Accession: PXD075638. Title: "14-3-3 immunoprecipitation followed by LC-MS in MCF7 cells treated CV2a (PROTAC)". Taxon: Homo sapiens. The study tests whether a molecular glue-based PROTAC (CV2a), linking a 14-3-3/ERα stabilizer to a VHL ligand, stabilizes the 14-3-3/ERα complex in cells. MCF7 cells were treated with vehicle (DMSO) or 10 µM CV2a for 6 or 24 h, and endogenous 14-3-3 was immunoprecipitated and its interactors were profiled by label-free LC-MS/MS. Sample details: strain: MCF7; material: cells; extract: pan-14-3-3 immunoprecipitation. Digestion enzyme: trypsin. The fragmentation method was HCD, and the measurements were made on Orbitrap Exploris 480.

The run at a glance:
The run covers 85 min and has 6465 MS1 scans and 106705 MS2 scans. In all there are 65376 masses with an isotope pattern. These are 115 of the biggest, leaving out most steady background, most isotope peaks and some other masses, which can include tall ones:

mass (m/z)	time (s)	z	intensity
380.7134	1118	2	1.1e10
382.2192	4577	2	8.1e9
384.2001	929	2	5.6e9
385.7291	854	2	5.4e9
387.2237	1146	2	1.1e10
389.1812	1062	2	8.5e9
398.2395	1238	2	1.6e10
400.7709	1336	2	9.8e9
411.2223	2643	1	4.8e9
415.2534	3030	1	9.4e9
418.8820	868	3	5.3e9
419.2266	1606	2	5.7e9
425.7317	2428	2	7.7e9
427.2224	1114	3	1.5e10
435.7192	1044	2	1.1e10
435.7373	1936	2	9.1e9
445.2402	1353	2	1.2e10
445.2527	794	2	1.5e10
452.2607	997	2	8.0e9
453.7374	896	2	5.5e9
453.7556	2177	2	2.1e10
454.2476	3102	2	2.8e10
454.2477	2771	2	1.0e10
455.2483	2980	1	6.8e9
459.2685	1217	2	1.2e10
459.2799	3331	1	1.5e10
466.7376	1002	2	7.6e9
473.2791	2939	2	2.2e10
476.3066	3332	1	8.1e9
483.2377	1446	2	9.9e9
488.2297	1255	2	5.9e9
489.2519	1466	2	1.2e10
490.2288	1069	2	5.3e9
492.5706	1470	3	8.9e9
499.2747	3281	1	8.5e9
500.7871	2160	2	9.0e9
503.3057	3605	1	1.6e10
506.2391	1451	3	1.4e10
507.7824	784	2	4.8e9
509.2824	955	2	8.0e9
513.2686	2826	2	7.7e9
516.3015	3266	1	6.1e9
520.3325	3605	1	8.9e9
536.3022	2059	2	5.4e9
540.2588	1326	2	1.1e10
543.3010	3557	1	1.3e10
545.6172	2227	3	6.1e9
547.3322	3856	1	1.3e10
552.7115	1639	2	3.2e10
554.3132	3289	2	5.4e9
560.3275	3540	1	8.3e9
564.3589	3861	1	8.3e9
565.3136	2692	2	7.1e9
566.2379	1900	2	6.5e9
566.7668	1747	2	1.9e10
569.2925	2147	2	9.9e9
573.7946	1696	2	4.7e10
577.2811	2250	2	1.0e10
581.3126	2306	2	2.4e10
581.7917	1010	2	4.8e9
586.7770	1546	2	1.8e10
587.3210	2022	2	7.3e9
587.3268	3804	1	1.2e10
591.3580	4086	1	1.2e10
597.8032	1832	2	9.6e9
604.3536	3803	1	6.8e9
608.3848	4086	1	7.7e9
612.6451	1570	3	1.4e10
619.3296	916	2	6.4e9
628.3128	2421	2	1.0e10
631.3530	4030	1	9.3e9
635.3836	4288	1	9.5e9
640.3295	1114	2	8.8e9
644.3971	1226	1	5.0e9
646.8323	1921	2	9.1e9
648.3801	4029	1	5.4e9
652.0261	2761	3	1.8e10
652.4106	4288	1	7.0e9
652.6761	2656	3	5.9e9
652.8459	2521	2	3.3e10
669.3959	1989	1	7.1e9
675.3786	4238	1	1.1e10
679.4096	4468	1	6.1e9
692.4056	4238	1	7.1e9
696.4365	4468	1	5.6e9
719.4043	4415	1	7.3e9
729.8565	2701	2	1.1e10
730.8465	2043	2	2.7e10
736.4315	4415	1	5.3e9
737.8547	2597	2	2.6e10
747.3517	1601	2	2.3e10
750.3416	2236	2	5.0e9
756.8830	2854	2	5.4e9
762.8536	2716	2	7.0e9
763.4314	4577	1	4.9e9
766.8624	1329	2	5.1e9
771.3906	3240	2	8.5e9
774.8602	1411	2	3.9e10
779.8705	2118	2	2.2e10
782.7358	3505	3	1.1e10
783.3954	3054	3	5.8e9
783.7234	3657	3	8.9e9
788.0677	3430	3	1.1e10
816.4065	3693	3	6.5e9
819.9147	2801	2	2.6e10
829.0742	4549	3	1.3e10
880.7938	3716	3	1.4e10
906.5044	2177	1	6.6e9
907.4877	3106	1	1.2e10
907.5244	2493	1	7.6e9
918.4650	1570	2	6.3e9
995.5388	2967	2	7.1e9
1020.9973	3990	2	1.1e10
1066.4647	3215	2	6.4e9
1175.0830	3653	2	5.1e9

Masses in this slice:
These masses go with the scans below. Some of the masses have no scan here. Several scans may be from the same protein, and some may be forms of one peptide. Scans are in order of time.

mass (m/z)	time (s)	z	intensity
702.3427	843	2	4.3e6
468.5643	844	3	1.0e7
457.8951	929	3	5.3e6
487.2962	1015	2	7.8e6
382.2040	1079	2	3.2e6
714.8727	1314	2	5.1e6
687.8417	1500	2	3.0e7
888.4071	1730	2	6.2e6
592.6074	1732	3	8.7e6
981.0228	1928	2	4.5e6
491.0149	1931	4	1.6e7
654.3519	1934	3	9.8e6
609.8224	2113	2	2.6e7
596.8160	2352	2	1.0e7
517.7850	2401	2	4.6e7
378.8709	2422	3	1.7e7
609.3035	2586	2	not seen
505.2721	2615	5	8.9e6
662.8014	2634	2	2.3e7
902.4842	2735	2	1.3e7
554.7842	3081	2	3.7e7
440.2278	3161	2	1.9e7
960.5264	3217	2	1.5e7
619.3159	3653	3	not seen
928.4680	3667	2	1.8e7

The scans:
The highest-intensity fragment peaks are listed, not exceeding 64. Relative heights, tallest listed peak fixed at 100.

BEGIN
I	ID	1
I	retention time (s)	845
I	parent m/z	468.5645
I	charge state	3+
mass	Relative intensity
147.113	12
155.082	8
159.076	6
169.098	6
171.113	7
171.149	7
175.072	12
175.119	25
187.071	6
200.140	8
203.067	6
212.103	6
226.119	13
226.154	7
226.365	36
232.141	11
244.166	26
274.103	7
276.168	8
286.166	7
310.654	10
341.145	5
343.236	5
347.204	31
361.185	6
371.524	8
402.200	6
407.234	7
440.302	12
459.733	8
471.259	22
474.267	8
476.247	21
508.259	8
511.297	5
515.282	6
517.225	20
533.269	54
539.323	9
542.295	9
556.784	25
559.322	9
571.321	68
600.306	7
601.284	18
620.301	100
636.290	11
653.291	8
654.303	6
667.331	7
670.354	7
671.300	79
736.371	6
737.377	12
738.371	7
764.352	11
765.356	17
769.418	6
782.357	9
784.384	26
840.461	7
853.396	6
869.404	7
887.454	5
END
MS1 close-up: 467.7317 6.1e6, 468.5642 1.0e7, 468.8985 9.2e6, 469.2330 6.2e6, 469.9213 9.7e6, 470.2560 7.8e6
Top candidate: DSAKDPGISGEATR [99%]
From: Serine/threonine-protein kinase MRCK gamma (CDC42BPG, Q6DT37)
Annotated peaks: int PG at 155.08; int SA at 159.08; int GI at 171.11; a2 at 175.07; y1 at 175.12; int GE at 187.07; int AK at 200.14; b2 at 203.07; b3 at 274.10; y2 at 276.17; y6 2+ at 310.65; y3 at 347.20; b4 at 402.20; y4 at 476.25; b5 at 517.23; y5 at 533.27; y11-H2O 2+ at 556.78; y6 at 620.30; b7-H2O at 653.29; b7 at 671.30; b8 at 784.38; y9 at 887.45

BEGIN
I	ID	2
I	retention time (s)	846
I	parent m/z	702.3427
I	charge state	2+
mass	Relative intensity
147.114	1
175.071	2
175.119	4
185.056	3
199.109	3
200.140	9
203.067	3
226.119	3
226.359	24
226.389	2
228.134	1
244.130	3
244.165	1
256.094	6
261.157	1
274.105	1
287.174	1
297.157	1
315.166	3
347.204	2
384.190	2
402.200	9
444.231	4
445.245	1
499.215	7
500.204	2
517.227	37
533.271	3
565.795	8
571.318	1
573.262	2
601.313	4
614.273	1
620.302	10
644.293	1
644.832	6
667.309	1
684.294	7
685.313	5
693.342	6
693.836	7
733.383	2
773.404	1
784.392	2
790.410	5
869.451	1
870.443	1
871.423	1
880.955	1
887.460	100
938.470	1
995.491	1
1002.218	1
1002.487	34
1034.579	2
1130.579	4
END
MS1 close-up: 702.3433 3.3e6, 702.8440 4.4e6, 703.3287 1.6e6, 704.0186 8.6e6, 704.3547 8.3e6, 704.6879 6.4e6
The same neutral mass as scan 1, in a different charge state and at about the same time. Recurring here: that scan's b4, b5, b8, y1, y3, y5, y6 and y9.
Top candidate: DSAKDPGISGEATR [99%]
From: Serine/threonine-protein kinase MRCK gamma (CDC42BPG, Q6DT37)
Annotated peaks: a2 at 175.07; y1 at 175.12; b2-H2O at 185.06; int AK at 200.14; b2 at 203.07; int KD at 244.13; b3-H2O at 256.09; b3 at 274.11; int SAK at 287.17; int AKD at 315.17; y3 at 347.20; b4-H2O at 384.19; b4 at 402.20; y9 2+ at 444.23; b5-H2O at 499.22; b5-NH3 at 500.20; b5 at 517.23; y5 at 533.27; y11 2+ at 565.80; y12 2+ at 601.31; b6 at 614.27; y6 at 620.30; y13 2+ at 644.83; p-H2O 2+ at 693.34; p-NH3 2+ at 693.84; y7 at 733.38; b8 at 784.39; y8 at 790.41; y9-H2O at 869.45; y9-NH3 at 870.44; b9 at 871.42; y9 at 887.46; y10 at 1002.49; y11 at 1130.58

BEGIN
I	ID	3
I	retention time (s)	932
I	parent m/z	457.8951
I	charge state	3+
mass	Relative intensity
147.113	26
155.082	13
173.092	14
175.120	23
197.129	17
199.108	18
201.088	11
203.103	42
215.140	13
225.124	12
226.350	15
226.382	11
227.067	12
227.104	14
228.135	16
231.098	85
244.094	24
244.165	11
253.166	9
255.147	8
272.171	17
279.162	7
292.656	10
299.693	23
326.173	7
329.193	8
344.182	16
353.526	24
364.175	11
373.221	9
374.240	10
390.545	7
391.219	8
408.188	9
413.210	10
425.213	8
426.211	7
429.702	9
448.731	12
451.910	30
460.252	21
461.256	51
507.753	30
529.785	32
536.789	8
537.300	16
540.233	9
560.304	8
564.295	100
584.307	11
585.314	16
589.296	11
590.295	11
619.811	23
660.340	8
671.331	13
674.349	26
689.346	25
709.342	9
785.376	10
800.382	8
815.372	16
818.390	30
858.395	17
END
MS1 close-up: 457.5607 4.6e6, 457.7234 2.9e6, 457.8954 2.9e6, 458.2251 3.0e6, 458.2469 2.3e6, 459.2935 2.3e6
Top candidate: DQLRPGDESTPR with an M+1 precursor [99%]
From: Capping protein-inhibiting regulator of actin dynamics (CRACD, Q6ZU35)
Annotated peaks: y1 at 175.12; b2-NH3 at 227.07; b2 at 244.09; y2-NH3 at 255.15; y2 at 272.17; y3 at 373.22; int RPGD at 426.21; y8 2+ at 429.70; y4 at 460.25; y9 2+ at 507.75; y10 2+ at 564.30; y5 at 589.30; y5 iso1 at 590.30; y11-NH3 2+ at 619.81; y8 at 858.40

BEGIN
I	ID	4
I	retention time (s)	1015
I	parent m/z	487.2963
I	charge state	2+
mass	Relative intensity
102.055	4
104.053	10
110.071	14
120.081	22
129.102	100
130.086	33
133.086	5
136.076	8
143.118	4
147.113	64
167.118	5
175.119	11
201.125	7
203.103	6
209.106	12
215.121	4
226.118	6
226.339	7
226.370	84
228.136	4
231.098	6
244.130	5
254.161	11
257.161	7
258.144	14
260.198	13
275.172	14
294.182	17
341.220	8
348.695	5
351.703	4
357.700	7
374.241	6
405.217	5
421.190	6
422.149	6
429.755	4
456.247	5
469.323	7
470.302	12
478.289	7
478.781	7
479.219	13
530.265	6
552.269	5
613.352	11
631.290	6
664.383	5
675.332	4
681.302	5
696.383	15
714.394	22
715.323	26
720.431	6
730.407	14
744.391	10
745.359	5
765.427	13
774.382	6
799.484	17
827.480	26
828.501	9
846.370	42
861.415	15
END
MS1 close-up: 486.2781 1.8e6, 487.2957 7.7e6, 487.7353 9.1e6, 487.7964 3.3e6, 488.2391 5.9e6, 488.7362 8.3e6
Top candidate: PRPVYTLK [95%]
From: Serine/threonine-protein kinase MRCK gamma (CDC42BPG, Q6DT37)
Annotated peaks: y1-H2O at 129.10; y1-NH3 at 130.09; imm Y at 136.08; y1 at 147.11; b2 at 254.16; y2 at 260.20; b6-H2O 2+ at 348.70; b6 2+ at 357.70; p-H2O 2+ at 478.29; p-NH3 2+ at 478.78; b5 at 613.35; b6-H2O at 696.38; b6 at 714.39; y6 at 720.43; a7 at 799.48; b7 at 827.48

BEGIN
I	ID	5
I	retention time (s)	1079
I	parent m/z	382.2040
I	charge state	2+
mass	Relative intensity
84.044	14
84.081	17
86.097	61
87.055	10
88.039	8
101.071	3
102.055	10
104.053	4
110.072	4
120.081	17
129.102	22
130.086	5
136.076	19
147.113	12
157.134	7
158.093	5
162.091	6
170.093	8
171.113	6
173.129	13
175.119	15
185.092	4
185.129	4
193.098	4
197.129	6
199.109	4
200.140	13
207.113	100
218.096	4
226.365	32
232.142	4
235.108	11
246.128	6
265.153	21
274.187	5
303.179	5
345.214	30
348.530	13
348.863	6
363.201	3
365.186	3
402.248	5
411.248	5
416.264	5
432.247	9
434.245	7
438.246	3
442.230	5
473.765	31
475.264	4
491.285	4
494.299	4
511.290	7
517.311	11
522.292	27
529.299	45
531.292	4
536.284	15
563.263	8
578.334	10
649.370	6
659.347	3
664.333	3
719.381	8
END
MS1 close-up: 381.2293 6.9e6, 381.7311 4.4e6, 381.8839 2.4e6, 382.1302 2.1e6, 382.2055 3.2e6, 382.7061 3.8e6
Top candidate: SFPSPTK [95%]
From: Serine/threonine-protein kinase MRCK gamma (CDC42BPG, Q6DT37)
Annotated peaks: imm K-NH3 at 84.08; imm F at 120.08; y1-H2O at 129.10; y1-NH3 at 130.09; y1 at 147.11; a2 at 207.11; b2 at 235.11; y5 2+ at 265.15; y3 at 345.21; y4 at 432.25; y5-H2O at 511.29; y5 at 529.30; y6-NH3 at 659.35

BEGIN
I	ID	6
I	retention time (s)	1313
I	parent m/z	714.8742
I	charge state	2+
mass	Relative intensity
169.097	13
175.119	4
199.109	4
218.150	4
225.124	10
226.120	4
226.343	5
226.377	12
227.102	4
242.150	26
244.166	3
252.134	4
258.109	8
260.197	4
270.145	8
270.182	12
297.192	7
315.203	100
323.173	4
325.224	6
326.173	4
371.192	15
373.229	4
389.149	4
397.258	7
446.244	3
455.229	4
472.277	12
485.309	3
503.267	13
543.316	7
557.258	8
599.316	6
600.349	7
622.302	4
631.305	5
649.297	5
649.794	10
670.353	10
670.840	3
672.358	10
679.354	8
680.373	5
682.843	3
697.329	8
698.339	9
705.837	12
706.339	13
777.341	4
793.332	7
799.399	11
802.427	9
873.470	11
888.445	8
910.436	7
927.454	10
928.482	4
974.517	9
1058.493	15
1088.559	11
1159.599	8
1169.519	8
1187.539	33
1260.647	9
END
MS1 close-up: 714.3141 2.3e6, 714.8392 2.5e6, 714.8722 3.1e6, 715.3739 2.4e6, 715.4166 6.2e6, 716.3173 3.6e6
Top candidate: APTANTASTEGLPAK [99%]
From: Serine/threonine-protein kinase MRCK gamma (CDC42BPG, Q6DT37)
Annotated peaks: b2 at 169.10; int PT at 199.11; y2 at 218.15; a3 at 242.15; b3-H2O at 252.13; b3 at 270.15; y3-H2O at 297.19; y3 at 315.20; b4-H2O at 323.17; b5 at 455.23; y5 at 485.31; y14-H2O 2+ at 670.35; y14-NH3 2+ at 670.84; y14 2+ at 679.35; y8 at 802.43; y9 at 873.47; y10 at 974.52; y11 at 1088.56; y12 at 1159.60; y13 at 1260.65

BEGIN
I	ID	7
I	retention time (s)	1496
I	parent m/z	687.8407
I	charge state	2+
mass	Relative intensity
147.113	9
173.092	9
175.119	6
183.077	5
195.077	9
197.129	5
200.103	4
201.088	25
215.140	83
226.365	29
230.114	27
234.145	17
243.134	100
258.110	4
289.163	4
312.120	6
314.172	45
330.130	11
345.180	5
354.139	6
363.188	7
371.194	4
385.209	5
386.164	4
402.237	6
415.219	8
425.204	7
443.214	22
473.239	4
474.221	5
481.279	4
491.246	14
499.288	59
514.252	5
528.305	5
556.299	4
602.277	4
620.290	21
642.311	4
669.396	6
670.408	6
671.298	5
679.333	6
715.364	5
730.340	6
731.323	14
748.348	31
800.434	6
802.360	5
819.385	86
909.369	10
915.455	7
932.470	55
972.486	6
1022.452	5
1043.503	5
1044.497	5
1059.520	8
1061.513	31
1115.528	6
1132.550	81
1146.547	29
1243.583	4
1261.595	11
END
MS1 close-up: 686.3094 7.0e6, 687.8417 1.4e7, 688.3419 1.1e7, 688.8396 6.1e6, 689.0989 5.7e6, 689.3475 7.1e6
Top candidate: LEAELAQEQESK [99%]
From: Serine/threonine-protein kinase MRCK gamma (CDC42BPG, Q6DT37)
Annotated peaks: y1 at 147.11; int EA-CO at 173.09; int EA-H2O at 183.08; int AQ at 200.10; int EA at 201.09; a2 at 215.14; int QE-CO at 230.11; y2 at 234.15; b2 at 243.13; int QE at 258.11; int EAE-H2O at 312.12; b3 at 314.17; int EAE at 330.13; y3-H2O at 345.18; y3 at 363.19; int AELA at 385.21; int QEQ at 386.16; a4 at 415.22; b4-H2O at 425.20; b4 at 443.21; y4-H2O at 473.24; y4-NH3 at 474.22; y4 at 491.25; a5 at 528.31; b5 at 556.30; y5-H2O at 602.28; y5 at 620.29; p-NH3 2+ at 679.33; y6-H2O at 730.34; y6-NH3 at 731.32; y6 at 748.35; y7-NH3 at 802.36; y7 at 819.39; y8 at 932.47; y9-H2O at 1043.50; y9 at 1061.51; y10-NH3 at 1115.53; y10 at 1132.55; y11-H2O at 1243.58; y11 at 1261.60

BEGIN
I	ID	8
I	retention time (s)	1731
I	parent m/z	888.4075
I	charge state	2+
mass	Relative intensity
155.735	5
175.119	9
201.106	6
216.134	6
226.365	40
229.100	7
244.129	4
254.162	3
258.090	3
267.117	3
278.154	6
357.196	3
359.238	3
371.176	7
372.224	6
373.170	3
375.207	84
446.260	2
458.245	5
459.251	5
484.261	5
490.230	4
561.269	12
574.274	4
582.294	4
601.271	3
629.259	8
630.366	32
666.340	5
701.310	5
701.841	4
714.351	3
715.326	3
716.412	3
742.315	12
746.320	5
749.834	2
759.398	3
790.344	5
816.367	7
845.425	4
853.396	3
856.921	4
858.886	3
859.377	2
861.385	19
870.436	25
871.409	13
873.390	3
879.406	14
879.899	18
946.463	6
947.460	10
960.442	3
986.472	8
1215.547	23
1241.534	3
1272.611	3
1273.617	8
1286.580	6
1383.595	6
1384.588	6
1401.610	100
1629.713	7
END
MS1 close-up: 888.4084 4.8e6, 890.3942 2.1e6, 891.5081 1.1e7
Top candidate: RPASMGSEGLGGDADPMK [99%]
From: Serine/threonine-protein kinase MRCK gamma (CDC42BPG, Q6DT37)
Annotated peaks: int PM-CO at 201.11; int PM at 229.10; b2 at 254.16; y2 at 278.15; y3-H2O at 357.20; y3 at 375.21; y4 at 490.23; y5 at 561.27; b15 2+ at 701.31; b16 2+ at 749.83; y8 at 790.34; b8 at 816.37; b9 at 873.39; p-H2O 2+ at 879.41; p-NH3 2+ at 879.90; y10 at 960.44; b10 at 986.47; b13 at 1215.55; b14 at 1286.58; b15-H2O at 1383.60; b15-NH3 at 1384.59; b15 at 1401.61; b17 at 1629.71

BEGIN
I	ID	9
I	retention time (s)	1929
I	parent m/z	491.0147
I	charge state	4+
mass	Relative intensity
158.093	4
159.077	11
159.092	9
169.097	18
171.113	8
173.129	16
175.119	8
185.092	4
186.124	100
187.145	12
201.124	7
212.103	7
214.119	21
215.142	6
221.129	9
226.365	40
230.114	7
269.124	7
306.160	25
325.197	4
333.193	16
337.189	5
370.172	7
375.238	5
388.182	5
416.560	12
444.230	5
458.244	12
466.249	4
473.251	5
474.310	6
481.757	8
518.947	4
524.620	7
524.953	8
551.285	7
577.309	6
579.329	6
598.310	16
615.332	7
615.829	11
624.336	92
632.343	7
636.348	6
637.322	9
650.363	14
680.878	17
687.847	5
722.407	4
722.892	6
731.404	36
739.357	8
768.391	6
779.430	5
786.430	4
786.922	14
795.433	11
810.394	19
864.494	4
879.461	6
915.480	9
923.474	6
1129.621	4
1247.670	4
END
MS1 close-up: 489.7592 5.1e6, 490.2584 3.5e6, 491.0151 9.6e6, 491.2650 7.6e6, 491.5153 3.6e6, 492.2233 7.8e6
Top candidate: NVGTQTLPARPLDHQWK [99%]
From: Serine/threonine-protein kinase MRCK gamma (CDC42BPG, Q6DT37)
Annotated peaks: int GT at 159.08; imm W at 159.09; int PA at 169.10; a2 at 186.12; int TL-CO at 187.15; int TQ-H2O at 212.10; b2 at 214.12; int TL at 215.14; int TQ at 230.11; int PAR at 325.20; y2 at 333.19; int GTQT at 388.18; y10 3+ at 416.56; y3-NH3 at 444.23; y4 at 598.31; y10-H2O 2+ at 615.33; y10-NH3 2+ at 615.83; y10 2+ at 624.34; int PARPLD at 650.36; y11 2+ at 680.88; y12-NH3 2+ at 722.89; y12 2+ at 731.40; y13-H2O 2+ at 786.43; y13-NH3 2+ at 786.92; y13 2+ at 795.43; y16-NH3 2+ at 915.48; y7 at 923.47; y10 at 1247.67

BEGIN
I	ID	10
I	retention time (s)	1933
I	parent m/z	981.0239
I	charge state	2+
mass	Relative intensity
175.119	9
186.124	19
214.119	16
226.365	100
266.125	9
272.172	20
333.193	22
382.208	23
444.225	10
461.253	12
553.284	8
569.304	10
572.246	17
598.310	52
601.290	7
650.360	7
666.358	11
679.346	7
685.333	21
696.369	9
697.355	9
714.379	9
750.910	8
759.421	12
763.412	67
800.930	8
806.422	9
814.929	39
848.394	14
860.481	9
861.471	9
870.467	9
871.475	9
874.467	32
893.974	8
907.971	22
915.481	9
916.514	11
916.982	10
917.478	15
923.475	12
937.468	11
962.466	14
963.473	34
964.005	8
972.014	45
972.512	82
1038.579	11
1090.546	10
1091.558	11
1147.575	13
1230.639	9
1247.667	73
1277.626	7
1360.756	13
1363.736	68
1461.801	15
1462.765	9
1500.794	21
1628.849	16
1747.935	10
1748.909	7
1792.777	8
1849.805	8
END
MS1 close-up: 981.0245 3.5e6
The same neutral mass as scan 9, in a different charge state and at about the same time. The peaks in common include that scan's b2, y2, y4, y7 and y10.
Top candidate: NVGTQTLPARPLDHQWK [99%]
From: Serine/threonine-protein kinase MRCK gamma (CDC42BPG, Q6DT37)
Annotated peaks: a2 at 186.12; b2 at 214.12; int HQ at 266.13; y2 at 333.19; y3-NH3 at 444.23; y3 at 461.25; y4 at 598.31; b6 at 601.29; int PARPLD at 650.36; b7-H2O at 696.37; b7-NH3 at 697.36; b7 at 714.38; b15-NH3 2+ at 806.42; b15 2+ at 814.93; y15 2+ at 874.47; b16 2+ at 907.97; y16-NH3 2+ at 915.48; y7 at 923.48; p-H2O 2+ at 972.01; p-NH3 2+ at 972.51; b10 at 1038.58; y10-NH3 at 1230.64; y10 at 1247.67; y11 at 1360.76; b13 at 1363.74; y12 at 1461.80; b14 at 1500.79; b15 at 1628.85; y15 at 1747.94

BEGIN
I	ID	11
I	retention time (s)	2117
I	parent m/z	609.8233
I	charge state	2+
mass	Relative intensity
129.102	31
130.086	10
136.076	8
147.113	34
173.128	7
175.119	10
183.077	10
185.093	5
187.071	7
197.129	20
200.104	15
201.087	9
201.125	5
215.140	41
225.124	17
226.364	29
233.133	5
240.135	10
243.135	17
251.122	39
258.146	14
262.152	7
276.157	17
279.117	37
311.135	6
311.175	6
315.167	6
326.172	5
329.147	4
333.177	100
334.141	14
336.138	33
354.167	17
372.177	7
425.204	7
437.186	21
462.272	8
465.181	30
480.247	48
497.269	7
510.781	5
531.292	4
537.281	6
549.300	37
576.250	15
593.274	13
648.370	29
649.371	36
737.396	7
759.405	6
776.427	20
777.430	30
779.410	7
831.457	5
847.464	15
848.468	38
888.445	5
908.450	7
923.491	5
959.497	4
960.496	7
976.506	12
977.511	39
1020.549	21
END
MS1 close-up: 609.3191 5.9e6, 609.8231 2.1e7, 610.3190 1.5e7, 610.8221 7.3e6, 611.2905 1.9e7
Top candidate: ELEAQVSSLSR [99%]
From: Serine/threonine-protein kinase MRCK gamma (CDC42BPG, Q6DT37)
Annotated peaks: y1 at 175.12; a2 at 215.14; b2-H2O at 225.12; b2 at 243.14; y2 at 262.15; int EAQ-H2O at 311.14; int QVS at 315.17; int EAQ at 329.15; b3-H2O at 354.17; b3 at 372.18; b4-H2O at 425.20; y4 at 462.27; y9-NH3 2+ at 480.25; y5-H2O at 531.29; y5 at 549.30; y6 at 648.37; y7-NH3 at 759.41; y7 at 776.43; y8 at 847.46; y9 at 976.51
Another precursor seems to contribute: AQPSVSLGAAYR [z=2] - b2 at 200.10; y5 at 537.28; y7 at 737.40; y9 at 923.49; y10 at 1020.55

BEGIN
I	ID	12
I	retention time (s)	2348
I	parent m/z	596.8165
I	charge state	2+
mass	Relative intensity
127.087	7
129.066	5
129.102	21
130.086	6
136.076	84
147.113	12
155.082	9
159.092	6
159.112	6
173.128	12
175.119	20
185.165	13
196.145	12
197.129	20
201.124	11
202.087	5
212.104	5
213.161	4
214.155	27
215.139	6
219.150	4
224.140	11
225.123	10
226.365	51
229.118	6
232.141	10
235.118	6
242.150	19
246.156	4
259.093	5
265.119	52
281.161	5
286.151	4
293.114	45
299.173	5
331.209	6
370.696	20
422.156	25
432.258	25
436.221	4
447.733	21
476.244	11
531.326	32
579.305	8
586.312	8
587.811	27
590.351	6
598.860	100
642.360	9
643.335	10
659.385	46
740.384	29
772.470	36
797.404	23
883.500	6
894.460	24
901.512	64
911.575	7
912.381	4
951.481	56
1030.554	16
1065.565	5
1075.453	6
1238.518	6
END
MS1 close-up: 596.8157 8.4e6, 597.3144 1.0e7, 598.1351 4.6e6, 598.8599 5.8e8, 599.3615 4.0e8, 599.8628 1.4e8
Top candidate: QLGPGPGPWQR [99%]
From: Serine/threonine-protein kinase MRCK gamma (CDC42BPG, Q6DT37)
Annotated peaks: imm W at 159.09; y1 at 175.12; int GPG at 212.10; a2 at 214.16; b2-H2O at 224.14; b2-NH3 at 225.12; b2 at 242.15; b3-H2O at 281.16; y2-NH3 at 286.15; b3 at 299.17; y6 2+ at 370.70; b5-NH3 at 436.22; y8 2+ at 447.73; y9 2+ at 476.24; y4 at 586.31; p-H2O 2+ at 587.81; y5 at 643.34; y6 at 740.38; y7 at 797.40; y8 at 894.46; y9 at 951.48

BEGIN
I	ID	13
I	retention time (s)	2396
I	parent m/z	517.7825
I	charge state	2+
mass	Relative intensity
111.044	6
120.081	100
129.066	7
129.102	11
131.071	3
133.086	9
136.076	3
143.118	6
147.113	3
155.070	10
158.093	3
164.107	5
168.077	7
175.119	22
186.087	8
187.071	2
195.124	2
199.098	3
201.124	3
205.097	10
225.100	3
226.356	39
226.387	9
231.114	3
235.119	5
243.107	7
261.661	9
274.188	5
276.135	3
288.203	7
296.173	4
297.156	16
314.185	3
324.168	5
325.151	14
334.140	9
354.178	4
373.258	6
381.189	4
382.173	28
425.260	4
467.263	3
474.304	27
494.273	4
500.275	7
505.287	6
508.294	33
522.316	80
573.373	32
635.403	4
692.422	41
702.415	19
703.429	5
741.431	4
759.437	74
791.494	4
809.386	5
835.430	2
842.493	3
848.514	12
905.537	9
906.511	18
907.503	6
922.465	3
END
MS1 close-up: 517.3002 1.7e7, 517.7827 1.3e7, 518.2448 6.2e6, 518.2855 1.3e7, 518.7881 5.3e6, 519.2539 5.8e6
Top candidate: GAFGEVTVVR [90%]
From: Serine/threonine-protein kinase MRCK gamma (CDC42BPG, Q6DT37)
Annotated peaks: imm F at 120.08; b2 at 129.07; y1-NH3 at 158.09; y1 at 175.12; y2 at 274.19; b3 at 276.14; int FGE at 334.14; y3 at 373.26; y4 at 474.30; y5 at 573.37; y6 at 702.42; y7-H2O at 741.43; y7 at 759.44; y8 at 906.51

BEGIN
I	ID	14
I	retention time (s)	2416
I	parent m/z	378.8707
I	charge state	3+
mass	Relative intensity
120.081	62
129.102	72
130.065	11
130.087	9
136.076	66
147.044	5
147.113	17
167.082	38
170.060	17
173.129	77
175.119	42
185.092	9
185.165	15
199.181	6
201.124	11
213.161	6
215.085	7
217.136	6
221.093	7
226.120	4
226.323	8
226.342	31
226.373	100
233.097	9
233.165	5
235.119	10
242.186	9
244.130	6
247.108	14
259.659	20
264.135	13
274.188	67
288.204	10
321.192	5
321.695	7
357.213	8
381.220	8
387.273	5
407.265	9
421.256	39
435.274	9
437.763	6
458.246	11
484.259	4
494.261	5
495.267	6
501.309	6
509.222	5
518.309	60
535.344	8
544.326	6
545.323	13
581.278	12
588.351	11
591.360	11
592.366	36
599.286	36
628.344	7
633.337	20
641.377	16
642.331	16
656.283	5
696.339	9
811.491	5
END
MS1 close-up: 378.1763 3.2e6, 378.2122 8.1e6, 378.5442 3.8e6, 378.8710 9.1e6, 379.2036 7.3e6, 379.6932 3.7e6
Top candidate: EMLKDPFVR [99%]
From: Serine/threonine-protein kinase MRCK gamma (CDC42BPG, Q6DT37)
Annotated peaks: imm F at 120.08; y1 at 175.12; a2 at 233.10; y4 2+ at 259.66; y2 at 274.19; int LKD at 357.21; y6 2+ at 381.22; y3 at 421.26; y7 2+ at 437.76; b4-H2O at 484.26; y4 at 518.31; b5-H2O at 599.29; y5 at 633.34; b6-H2O at 696.34

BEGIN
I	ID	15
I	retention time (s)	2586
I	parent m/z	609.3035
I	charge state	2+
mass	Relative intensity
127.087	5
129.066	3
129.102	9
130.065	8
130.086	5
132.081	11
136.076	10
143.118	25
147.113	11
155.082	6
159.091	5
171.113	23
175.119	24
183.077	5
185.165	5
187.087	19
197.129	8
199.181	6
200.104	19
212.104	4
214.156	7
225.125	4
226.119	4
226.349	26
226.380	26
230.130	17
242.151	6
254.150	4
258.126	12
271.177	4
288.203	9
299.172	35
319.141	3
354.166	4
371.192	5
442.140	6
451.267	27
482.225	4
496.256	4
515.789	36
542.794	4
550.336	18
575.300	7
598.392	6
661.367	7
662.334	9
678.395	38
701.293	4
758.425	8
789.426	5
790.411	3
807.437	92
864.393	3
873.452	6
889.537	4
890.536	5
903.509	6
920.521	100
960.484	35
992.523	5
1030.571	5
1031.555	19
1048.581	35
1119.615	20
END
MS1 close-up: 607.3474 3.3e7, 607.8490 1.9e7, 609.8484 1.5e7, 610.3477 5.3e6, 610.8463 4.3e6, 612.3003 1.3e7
Top candidate: AWSDC[Carbamidomethyl]PQIIK [90%]
From: Capping protein-inhibiting regulator of actin dynamics (CRACD, Q6ZU35)
Annotated peaks: y1-H2O at 129.10; y1-NH3 at 130.09; y1 at 147.11; imm W at 159.09; a2 at 230.13; b2 at 258.13; y5 at 598.39; y6 at 758.43; y7 at 873.45; y8 at 960.48
Another precursor seems to contribute: VAQLEQVYIR [z=2] - b2 at 171.11; y1 at 175.12; y2 at 288.20; b3 at 299.17; y3 at 451.27; y4 at 550.34; y5 at 678.40; y6 at 807.44; y7 at 920.52; y8 at 1048.58; y9 at 1119.62

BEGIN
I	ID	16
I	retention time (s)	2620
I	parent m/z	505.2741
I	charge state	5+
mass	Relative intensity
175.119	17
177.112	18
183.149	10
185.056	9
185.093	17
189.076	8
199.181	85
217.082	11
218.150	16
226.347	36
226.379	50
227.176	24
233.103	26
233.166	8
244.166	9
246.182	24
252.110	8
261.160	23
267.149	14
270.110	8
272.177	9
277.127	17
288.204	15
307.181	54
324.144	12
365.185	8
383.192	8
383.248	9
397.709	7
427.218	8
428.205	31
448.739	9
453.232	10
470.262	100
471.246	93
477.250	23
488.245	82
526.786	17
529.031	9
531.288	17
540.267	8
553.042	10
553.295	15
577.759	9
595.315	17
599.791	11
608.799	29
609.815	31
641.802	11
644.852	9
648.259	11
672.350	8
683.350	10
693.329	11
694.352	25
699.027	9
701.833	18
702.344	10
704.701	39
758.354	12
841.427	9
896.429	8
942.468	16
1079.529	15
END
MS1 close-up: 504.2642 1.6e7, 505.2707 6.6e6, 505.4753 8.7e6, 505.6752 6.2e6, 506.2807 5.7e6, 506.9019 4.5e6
Top candidate: LISPPTNFNHLVHVGPAN[Deamidated]GRPGAR [90%]
From: Serine/threonine-protein kinase MRCK gamma (CDC42BPG, Q6DT37)
Annotated peaks: y1 at 175.12; a2 at 199.18; b2 at 227.18; y6 2+ at 307.18; int SPPT at 383.19; y9 2+ at 448.74; y10 2+ at 477.25; y11 2+ at 526.79; y12 2+ at 595.32; y13 2+ at 644.85; y19 3+ at 672.35; y20 3+ at 704.70

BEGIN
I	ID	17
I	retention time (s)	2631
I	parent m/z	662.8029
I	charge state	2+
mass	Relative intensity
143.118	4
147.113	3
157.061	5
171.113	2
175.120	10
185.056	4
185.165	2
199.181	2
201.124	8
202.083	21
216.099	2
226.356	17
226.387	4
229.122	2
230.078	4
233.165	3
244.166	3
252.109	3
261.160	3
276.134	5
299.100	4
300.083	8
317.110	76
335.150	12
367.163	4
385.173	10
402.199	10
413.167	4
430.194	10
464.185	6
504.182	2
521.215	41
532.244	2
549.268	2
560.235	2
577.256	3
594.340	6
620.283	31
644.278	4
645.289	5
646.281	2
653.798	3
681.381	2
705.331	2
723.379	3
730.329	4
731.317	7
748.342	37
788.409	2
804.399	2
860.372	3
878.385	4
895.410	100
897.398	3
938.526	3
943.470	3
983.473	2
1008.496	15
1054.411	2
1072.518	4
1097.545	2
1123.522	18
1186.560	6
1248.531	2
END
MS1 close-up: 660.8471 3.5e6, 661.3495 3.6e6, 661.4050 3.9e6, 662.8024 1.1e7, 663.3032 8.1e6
Top candidate: SNDIFQVGEC[Carbamidomethyl]R [99%]
From: Serine/threonine-protein kinase MRCK gamma (CDC42BPG, Q6DT37)
Annotated peaks: y1 at 175.12; b2-NH3 at 185.06; b2 at 202.08; int ND at 230.08; int IF-CO at 233.17; int IF at 261.16; int FQ at 276.13; b3-H2O at 299.10; b3-NH3 at 300.08; b3 at 317.11; y2 at 335.15; a4 at 402.20; b4-NH3 at 413.17; b4 at 430.19; y4 at 521.22; b5-NH3 at 560.24; y5 at 620.28; p-H2O 2+ at 653.80; y6-H2O at 730.33; y6-NH3 at 731.32; y6 at 748.34; y7-NH3 at 878.39; y7 at 895.41; y8 at 1008.50; y9 at 1123.52

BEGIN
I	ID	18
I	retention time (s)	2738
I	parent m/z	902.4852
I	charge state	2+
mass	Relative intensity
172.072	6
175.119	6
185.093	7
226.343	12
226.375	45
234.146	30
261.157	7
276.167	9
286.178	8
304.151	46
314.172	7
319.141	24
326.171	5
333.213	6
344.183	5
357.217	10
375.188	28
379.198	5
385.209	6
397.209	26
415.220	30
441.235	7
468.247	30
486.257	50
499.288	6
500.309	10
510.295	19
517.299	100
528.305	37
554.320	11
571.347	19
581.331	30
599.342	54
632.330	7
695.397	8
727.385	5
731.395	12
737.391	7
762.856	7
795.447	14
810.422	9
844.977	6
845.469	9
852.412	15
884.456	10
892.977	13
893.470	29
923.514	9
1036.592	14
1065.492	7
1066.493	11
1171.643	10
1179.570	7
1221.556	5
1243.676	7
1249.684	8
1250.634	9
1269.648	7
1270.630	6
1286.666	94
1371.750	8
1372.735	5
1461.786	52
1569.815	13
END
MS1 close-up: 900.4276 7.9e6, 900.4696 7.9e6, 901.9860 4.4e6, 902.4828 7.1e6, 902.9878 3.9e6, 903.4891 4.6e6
Top candidate: DVKPDNVLLDVNGHIR [90%]
From: Serine/threonine-protein kinase MRCK gamma (CDC42BPG, Q6DT37)
Annotated peaks: y1 at 175.12; b3-NH3 at 326.17; y6 at 695.40; y13 2+ at 731.40; y14 2+ at 795.45; y7 at 810.42; y15 2+ at 844.98; y8 at 923.51; y9 at 1036.59; y13 at 1461.79

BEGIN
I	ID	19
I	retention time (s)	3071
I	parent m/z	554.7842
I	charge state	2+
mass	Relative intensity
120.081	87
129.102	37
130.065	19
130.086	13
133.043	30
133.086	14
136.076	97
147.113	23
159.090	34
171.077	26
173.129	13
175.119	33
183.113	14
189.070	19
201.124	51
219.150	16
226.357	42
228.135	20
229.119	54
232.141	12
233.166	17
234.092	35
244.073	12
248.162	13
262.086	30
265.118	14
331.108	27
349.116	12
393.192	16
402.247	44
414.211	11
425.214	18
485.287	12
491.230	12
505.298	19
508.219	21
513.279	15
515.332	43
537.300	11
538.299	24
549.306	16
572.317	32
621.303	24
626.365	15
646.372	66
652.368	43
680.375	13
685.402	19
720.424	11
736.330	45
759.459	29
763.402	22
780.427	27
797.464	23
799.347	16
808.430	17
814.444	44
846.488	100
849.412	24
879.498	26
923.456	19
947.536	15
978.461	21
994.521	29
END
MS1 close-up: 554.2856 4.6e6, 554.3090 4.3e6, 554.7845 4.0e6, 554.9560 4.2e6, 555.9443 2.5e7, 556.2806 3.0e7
Top candidate: C[Carbamidomethyl]TSLMLGLGR with an M+1 precursor [90%]
From: Serine/threonine-protein kinase MRCK gamma (CDC42BPG, Q6DT37)
Annotated peaks: a1 at 133.04; y1 at 175.12; int GLG at 228.14; y2 at 232.14; a2 at 234.09; b2-H2O at 244.07; b2 at 262.09; b3-H2O at 331.11; b3 at 349.12; y4 at 402.25; y5 at 515.33; y6 at 646.37; y7 at 759.46; y8 at 846.49; y9 at 947.54

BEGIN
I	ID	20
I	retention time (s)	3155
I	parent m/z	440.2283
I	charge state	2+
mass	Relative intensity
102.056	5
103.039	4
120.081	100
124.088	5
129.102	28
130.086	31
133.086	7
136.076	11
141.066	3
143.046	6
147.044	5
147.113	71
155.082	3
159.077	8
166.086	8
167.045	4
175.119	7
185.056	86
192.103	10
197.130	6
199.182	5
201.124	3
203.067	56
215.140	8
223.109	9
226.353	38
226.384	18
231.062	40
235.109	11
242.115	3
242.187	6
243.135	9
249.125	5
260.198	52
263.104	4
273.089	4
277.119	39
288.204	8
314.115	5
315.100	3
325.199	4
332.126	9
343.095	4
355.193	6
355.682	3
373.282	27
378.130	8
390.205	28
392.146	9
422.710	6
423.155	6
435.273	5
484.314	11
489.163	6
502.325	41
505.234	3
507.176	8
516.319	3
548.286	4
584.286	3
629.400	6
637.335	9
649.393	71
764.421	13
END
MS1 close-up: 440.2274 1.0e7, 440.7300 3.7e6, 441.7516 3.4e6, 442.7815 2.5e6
Top candidate: DDFEILK [99%]
From: Serine/threonine-protein kinase MRCK gamma (CDC42BPG, Q6DT37) (or a close relative)
Annotated peaks: imm E at 102.06; imm F at 120.08; y1-H2O at 129.10; y1-NH3 at 130.09; y1 at 147.11; a2 at 203.07; int EI-CO at 215.14; b2 at 231.06; int DF-CO at 235.11; y2-H2O at 242.19; int EI at 243.14; int FE-CO at 249.13; y2 at 260.20; int DF at 263.10; int FE at 277.12; y5 2+ at 325.20; y3 at 373.28; b3 at 378.13; int FEI at 390.21; int DFE at 392.15; y4-H2O at 484.31; b4-H2O at 489.16; y4 at 502.33; int DFEI at 505.23; b4 at 507.18; y5 at 649.39; y6 at 764.42

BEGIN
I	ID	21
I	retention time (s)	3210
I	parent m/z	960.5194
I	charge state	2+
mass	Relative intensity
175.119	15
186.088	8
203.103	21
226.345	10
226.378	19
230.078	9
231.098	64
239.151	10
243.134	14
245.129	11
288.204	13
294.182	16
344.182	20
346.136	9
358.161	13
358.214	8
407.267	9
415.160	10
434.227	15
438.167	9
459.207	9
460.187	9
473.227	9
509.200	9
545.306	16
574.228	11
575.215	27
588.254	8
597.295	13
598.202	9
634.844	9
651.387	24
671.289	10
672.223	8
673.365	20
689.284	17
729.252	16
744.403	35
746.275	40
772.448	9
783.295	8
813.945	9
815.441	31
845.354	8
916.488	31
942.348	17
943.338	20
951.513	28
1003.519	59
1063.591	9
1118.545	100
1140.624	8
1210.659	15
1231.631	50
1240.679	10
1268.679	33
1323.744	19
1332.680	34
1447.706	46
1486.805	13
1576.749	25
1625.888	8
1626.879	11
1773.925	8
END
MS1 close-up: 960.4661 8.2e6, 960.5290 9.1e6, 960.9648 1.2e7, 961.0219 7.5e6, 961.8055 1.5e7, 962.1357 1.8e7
Top candidate: VRPLNPEGSLFLYGTEK [90%]
From: Serine/threonine-protein kinase MRCK gamma (CDC42BPG, Q6DT37)
Annotated peaks: b2-NH3 at 239.15; y4 at 434.23; y5 at 597.30; b15-H2O 2+ at 813.95; p-H2O 2+ at 951.51; b10 at 1063.59; b11 at 1210.66; b12 at 1323.74; b13 at 1486.81; b15-H2O at 1626.88; b16 at 1773.93

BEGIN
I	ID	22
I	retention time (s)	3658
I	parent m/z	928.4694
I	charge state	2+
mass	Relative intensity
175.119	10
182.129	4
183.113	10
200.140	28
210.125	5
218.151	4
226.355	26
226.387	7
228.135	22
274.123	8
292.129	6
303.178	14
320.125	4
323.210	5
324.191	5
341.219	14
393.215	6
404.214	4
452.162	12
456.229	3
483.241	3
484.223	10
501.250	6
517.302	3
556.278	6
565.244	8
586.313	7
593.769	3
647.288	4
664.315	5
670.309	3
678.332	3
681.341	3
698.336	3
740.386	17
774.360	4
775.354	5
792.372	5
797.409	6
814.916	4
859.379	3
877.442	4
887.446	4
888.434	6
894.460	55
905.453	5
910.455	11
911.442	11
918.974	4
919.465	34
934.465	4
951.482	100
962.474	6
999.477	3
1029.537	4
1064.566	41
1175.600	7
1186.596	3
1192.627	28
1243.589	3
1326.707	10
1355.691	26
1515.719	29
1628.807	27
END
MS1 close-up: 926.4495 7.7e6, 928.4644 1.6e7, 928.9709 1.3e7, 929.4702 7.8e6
Compared with scan 12, this peptide measures about 663.31 Da heavier. Shared peaks include that scan's y1, y4, y6, y7, y8 and y9. Shifted by that mass: that scan's b2 to 905.45 (b7 here), b3 to 962.47 (b8 here).
Top candidate: QVLC[Carbamidomethyl]YQLGPGPGPWQR [99%]
From: Serine/threonine-protein kinase MRCK gamma (CDC42BPG, Q6DT37)
Annotated peaks: y1 at 175.12; a2 at 200.14; b2-H2O at 210.13; b2 at 228.14; int LC[Carbamidomethyl] at 274.12; int YQ at 292.13; y2 at 303.18; b3-H2O at 323.21; b3-NH3 at 324.19; b3 at 341.22; int C[Carbamidomethyl]YQ at 452.16; b4-H2O at 483.24; b4-NH3 at 484.22; b4 at 501.25; int LC[Carbamidomethyl]YQ at 565.24; y4 at 586.31; b5-NH3 at 647.29; b5 at 664.32; y6 at 740.39; b6-H2O at 774.36; b6-NH3 at 775.35; b6 at 792.37; y7 at 797.41; y8-NH3 at 877.44; b7-H2O at 887.45; b7-NH3 at 888.43; y8 at 894.46; b7 at 905.45; p-H2O 2+ at 919.47; y9 at 951.48; b8 at 962.47; y10 at 1064.57; y11-NH3 at 1175.60; y11 at 1192.63; y12 at 1355.69; y13 at 1515.72; y14 at 1628.81

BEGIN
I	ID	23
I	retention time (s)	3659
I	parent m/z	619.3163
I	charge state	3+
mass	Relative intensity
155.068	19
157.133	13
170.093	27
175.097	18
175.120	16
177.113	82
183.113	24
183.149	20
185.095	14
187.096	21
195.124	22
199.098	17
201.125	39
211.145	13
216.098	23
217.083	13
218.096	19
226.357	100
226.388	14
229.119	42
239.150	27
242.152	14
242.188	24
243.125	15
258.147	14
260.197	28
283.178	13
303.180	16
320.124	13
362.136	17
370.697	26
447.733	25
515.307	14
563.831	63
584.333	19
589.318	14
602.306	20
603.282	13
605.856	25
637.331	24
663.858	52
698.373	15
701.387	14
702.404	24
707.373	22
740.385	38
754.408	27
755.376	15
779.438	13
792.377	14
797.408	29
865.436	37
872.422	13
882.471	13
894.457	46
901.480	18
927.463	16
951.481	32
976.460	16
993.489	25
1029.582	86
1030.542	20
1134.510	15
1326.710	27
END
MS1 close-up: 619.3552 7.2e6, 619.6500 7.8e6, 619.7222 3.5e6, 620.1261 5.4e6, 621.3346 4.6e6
Same neutral mass as scan 22, in a different charge state and at about the same time. The peaks in common include scan 22's b6, y1, y2, y6, y7, y8 and y9.
Top candidate: QVLC[Carbamidomethyl]YQLGPGPGPWQR [90%]
From: Serine/threonine-protein kinase MRCK gamma (CDC42BPG, Q6DT37)
Annotated peaks: y1 at 175.12; y2 at 303.18; y6 2+ at 370.70; y8 2+ at 447.73; y6 at 740.39; b6 at 792.38; y7 at 797.41; y8 at 894.46; y9 at 951.48

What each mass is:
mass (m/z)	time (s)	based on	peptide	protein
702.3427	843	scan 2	DSAKDPGISGEATR	CDC42BPG
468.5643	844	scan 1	DSAKDPGISGEATR	CDC42BPG
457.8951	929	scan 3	DQLRPGDESTPR with an M+1 precursor	CRACD
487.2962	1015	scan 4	PRPVYTLK	CDC42BPG
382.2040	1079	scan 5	SFPSPTK	CDC42BPG
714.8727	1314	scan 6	APTANTASTEGLPAK	CDC42BPG
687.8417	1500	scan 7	LEAELAQEQESK	CDC42BPG
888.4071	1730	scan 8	RPASMGSEGLGGDADPMK	CDC42BPG
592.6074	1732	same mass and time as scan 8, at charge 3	RPASMGSEGLGGDADPMK	CDC42BPG
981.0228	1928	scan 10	NVGTQTLPARPLDHQWK	CDC42BPG
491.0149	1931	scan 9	NVGTQTLPARPLDHQWK	CDC42BPG
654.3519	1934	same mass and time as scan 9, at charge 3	NVGTQTLPARPLDHQWK	CDC42BPG
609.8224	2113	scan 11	ELEAQVSSLSR	CDC42BPG
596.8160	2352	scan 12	QLGPGPGPWQR	CDC42BPG
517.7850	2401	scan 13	GAFGEVTVVR	CDC42BPG
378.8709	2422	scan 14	EMLKDPFVR	CDC42BPG
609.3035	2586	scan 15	AWSDC[Carbamidomethyl]PQIIK	CRACD
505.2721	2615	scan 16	LISPPTNFNHLVHVGPAN[Deamidated]GRPGAR	CDC42BPG
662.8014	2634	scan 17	SNDIFQVGEC[Carbamidomethyl]R	CDC42BPG
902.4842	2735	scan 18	DVKPDNVLLDVNGHIR	CDC42BPG
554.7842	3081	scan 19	C[Carbamidomethyl]TSLMLGLGR with an M+1 precursor	CDC42BPG
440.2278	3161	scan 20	DDFEILK	CDC42BPG (or a close relative)
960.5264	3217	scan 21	VRPLNPEGSLFLYGTEK	CDC42BPG
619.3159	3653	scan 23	QVLC[Carbamidomethyl]YQLGPGPGPWQR	CDC42BPG
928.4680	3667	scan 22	QVLC[Carbamidomethyl]YQLGPGPGPWQR	CDC42BPG

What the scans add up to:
- Scans 1, 2, 4, 5, 6, 7, 8, 9, 10, 11, 12, 13, 14, 16, 17, 18, 19, 20, 21, 22 and 23: 18 peptides of Serine/threonine-protein kinase MRCK gamma (CDC42BPG, Q6DT37). These scans cover residues 69-75, 80-89, 195-210, 556-566, 652-663, 714-730, 824-837, 861-875, 885-891, 895-904, 1075-1082, 1121-1131, 1202-1217, 1356-1372, 1425-1433, 1436-1459 and 1489-1506 of its 1551 residues. 1 of the peptides could also come from a close relative.
- Scans 3 and 15: 2 peptides of Capping protein-inhibiting regulator of actin dynamics (CRACD, Q6ZU35). These scans cover residues 689-700 and 1224-1233 of its 1233 residues.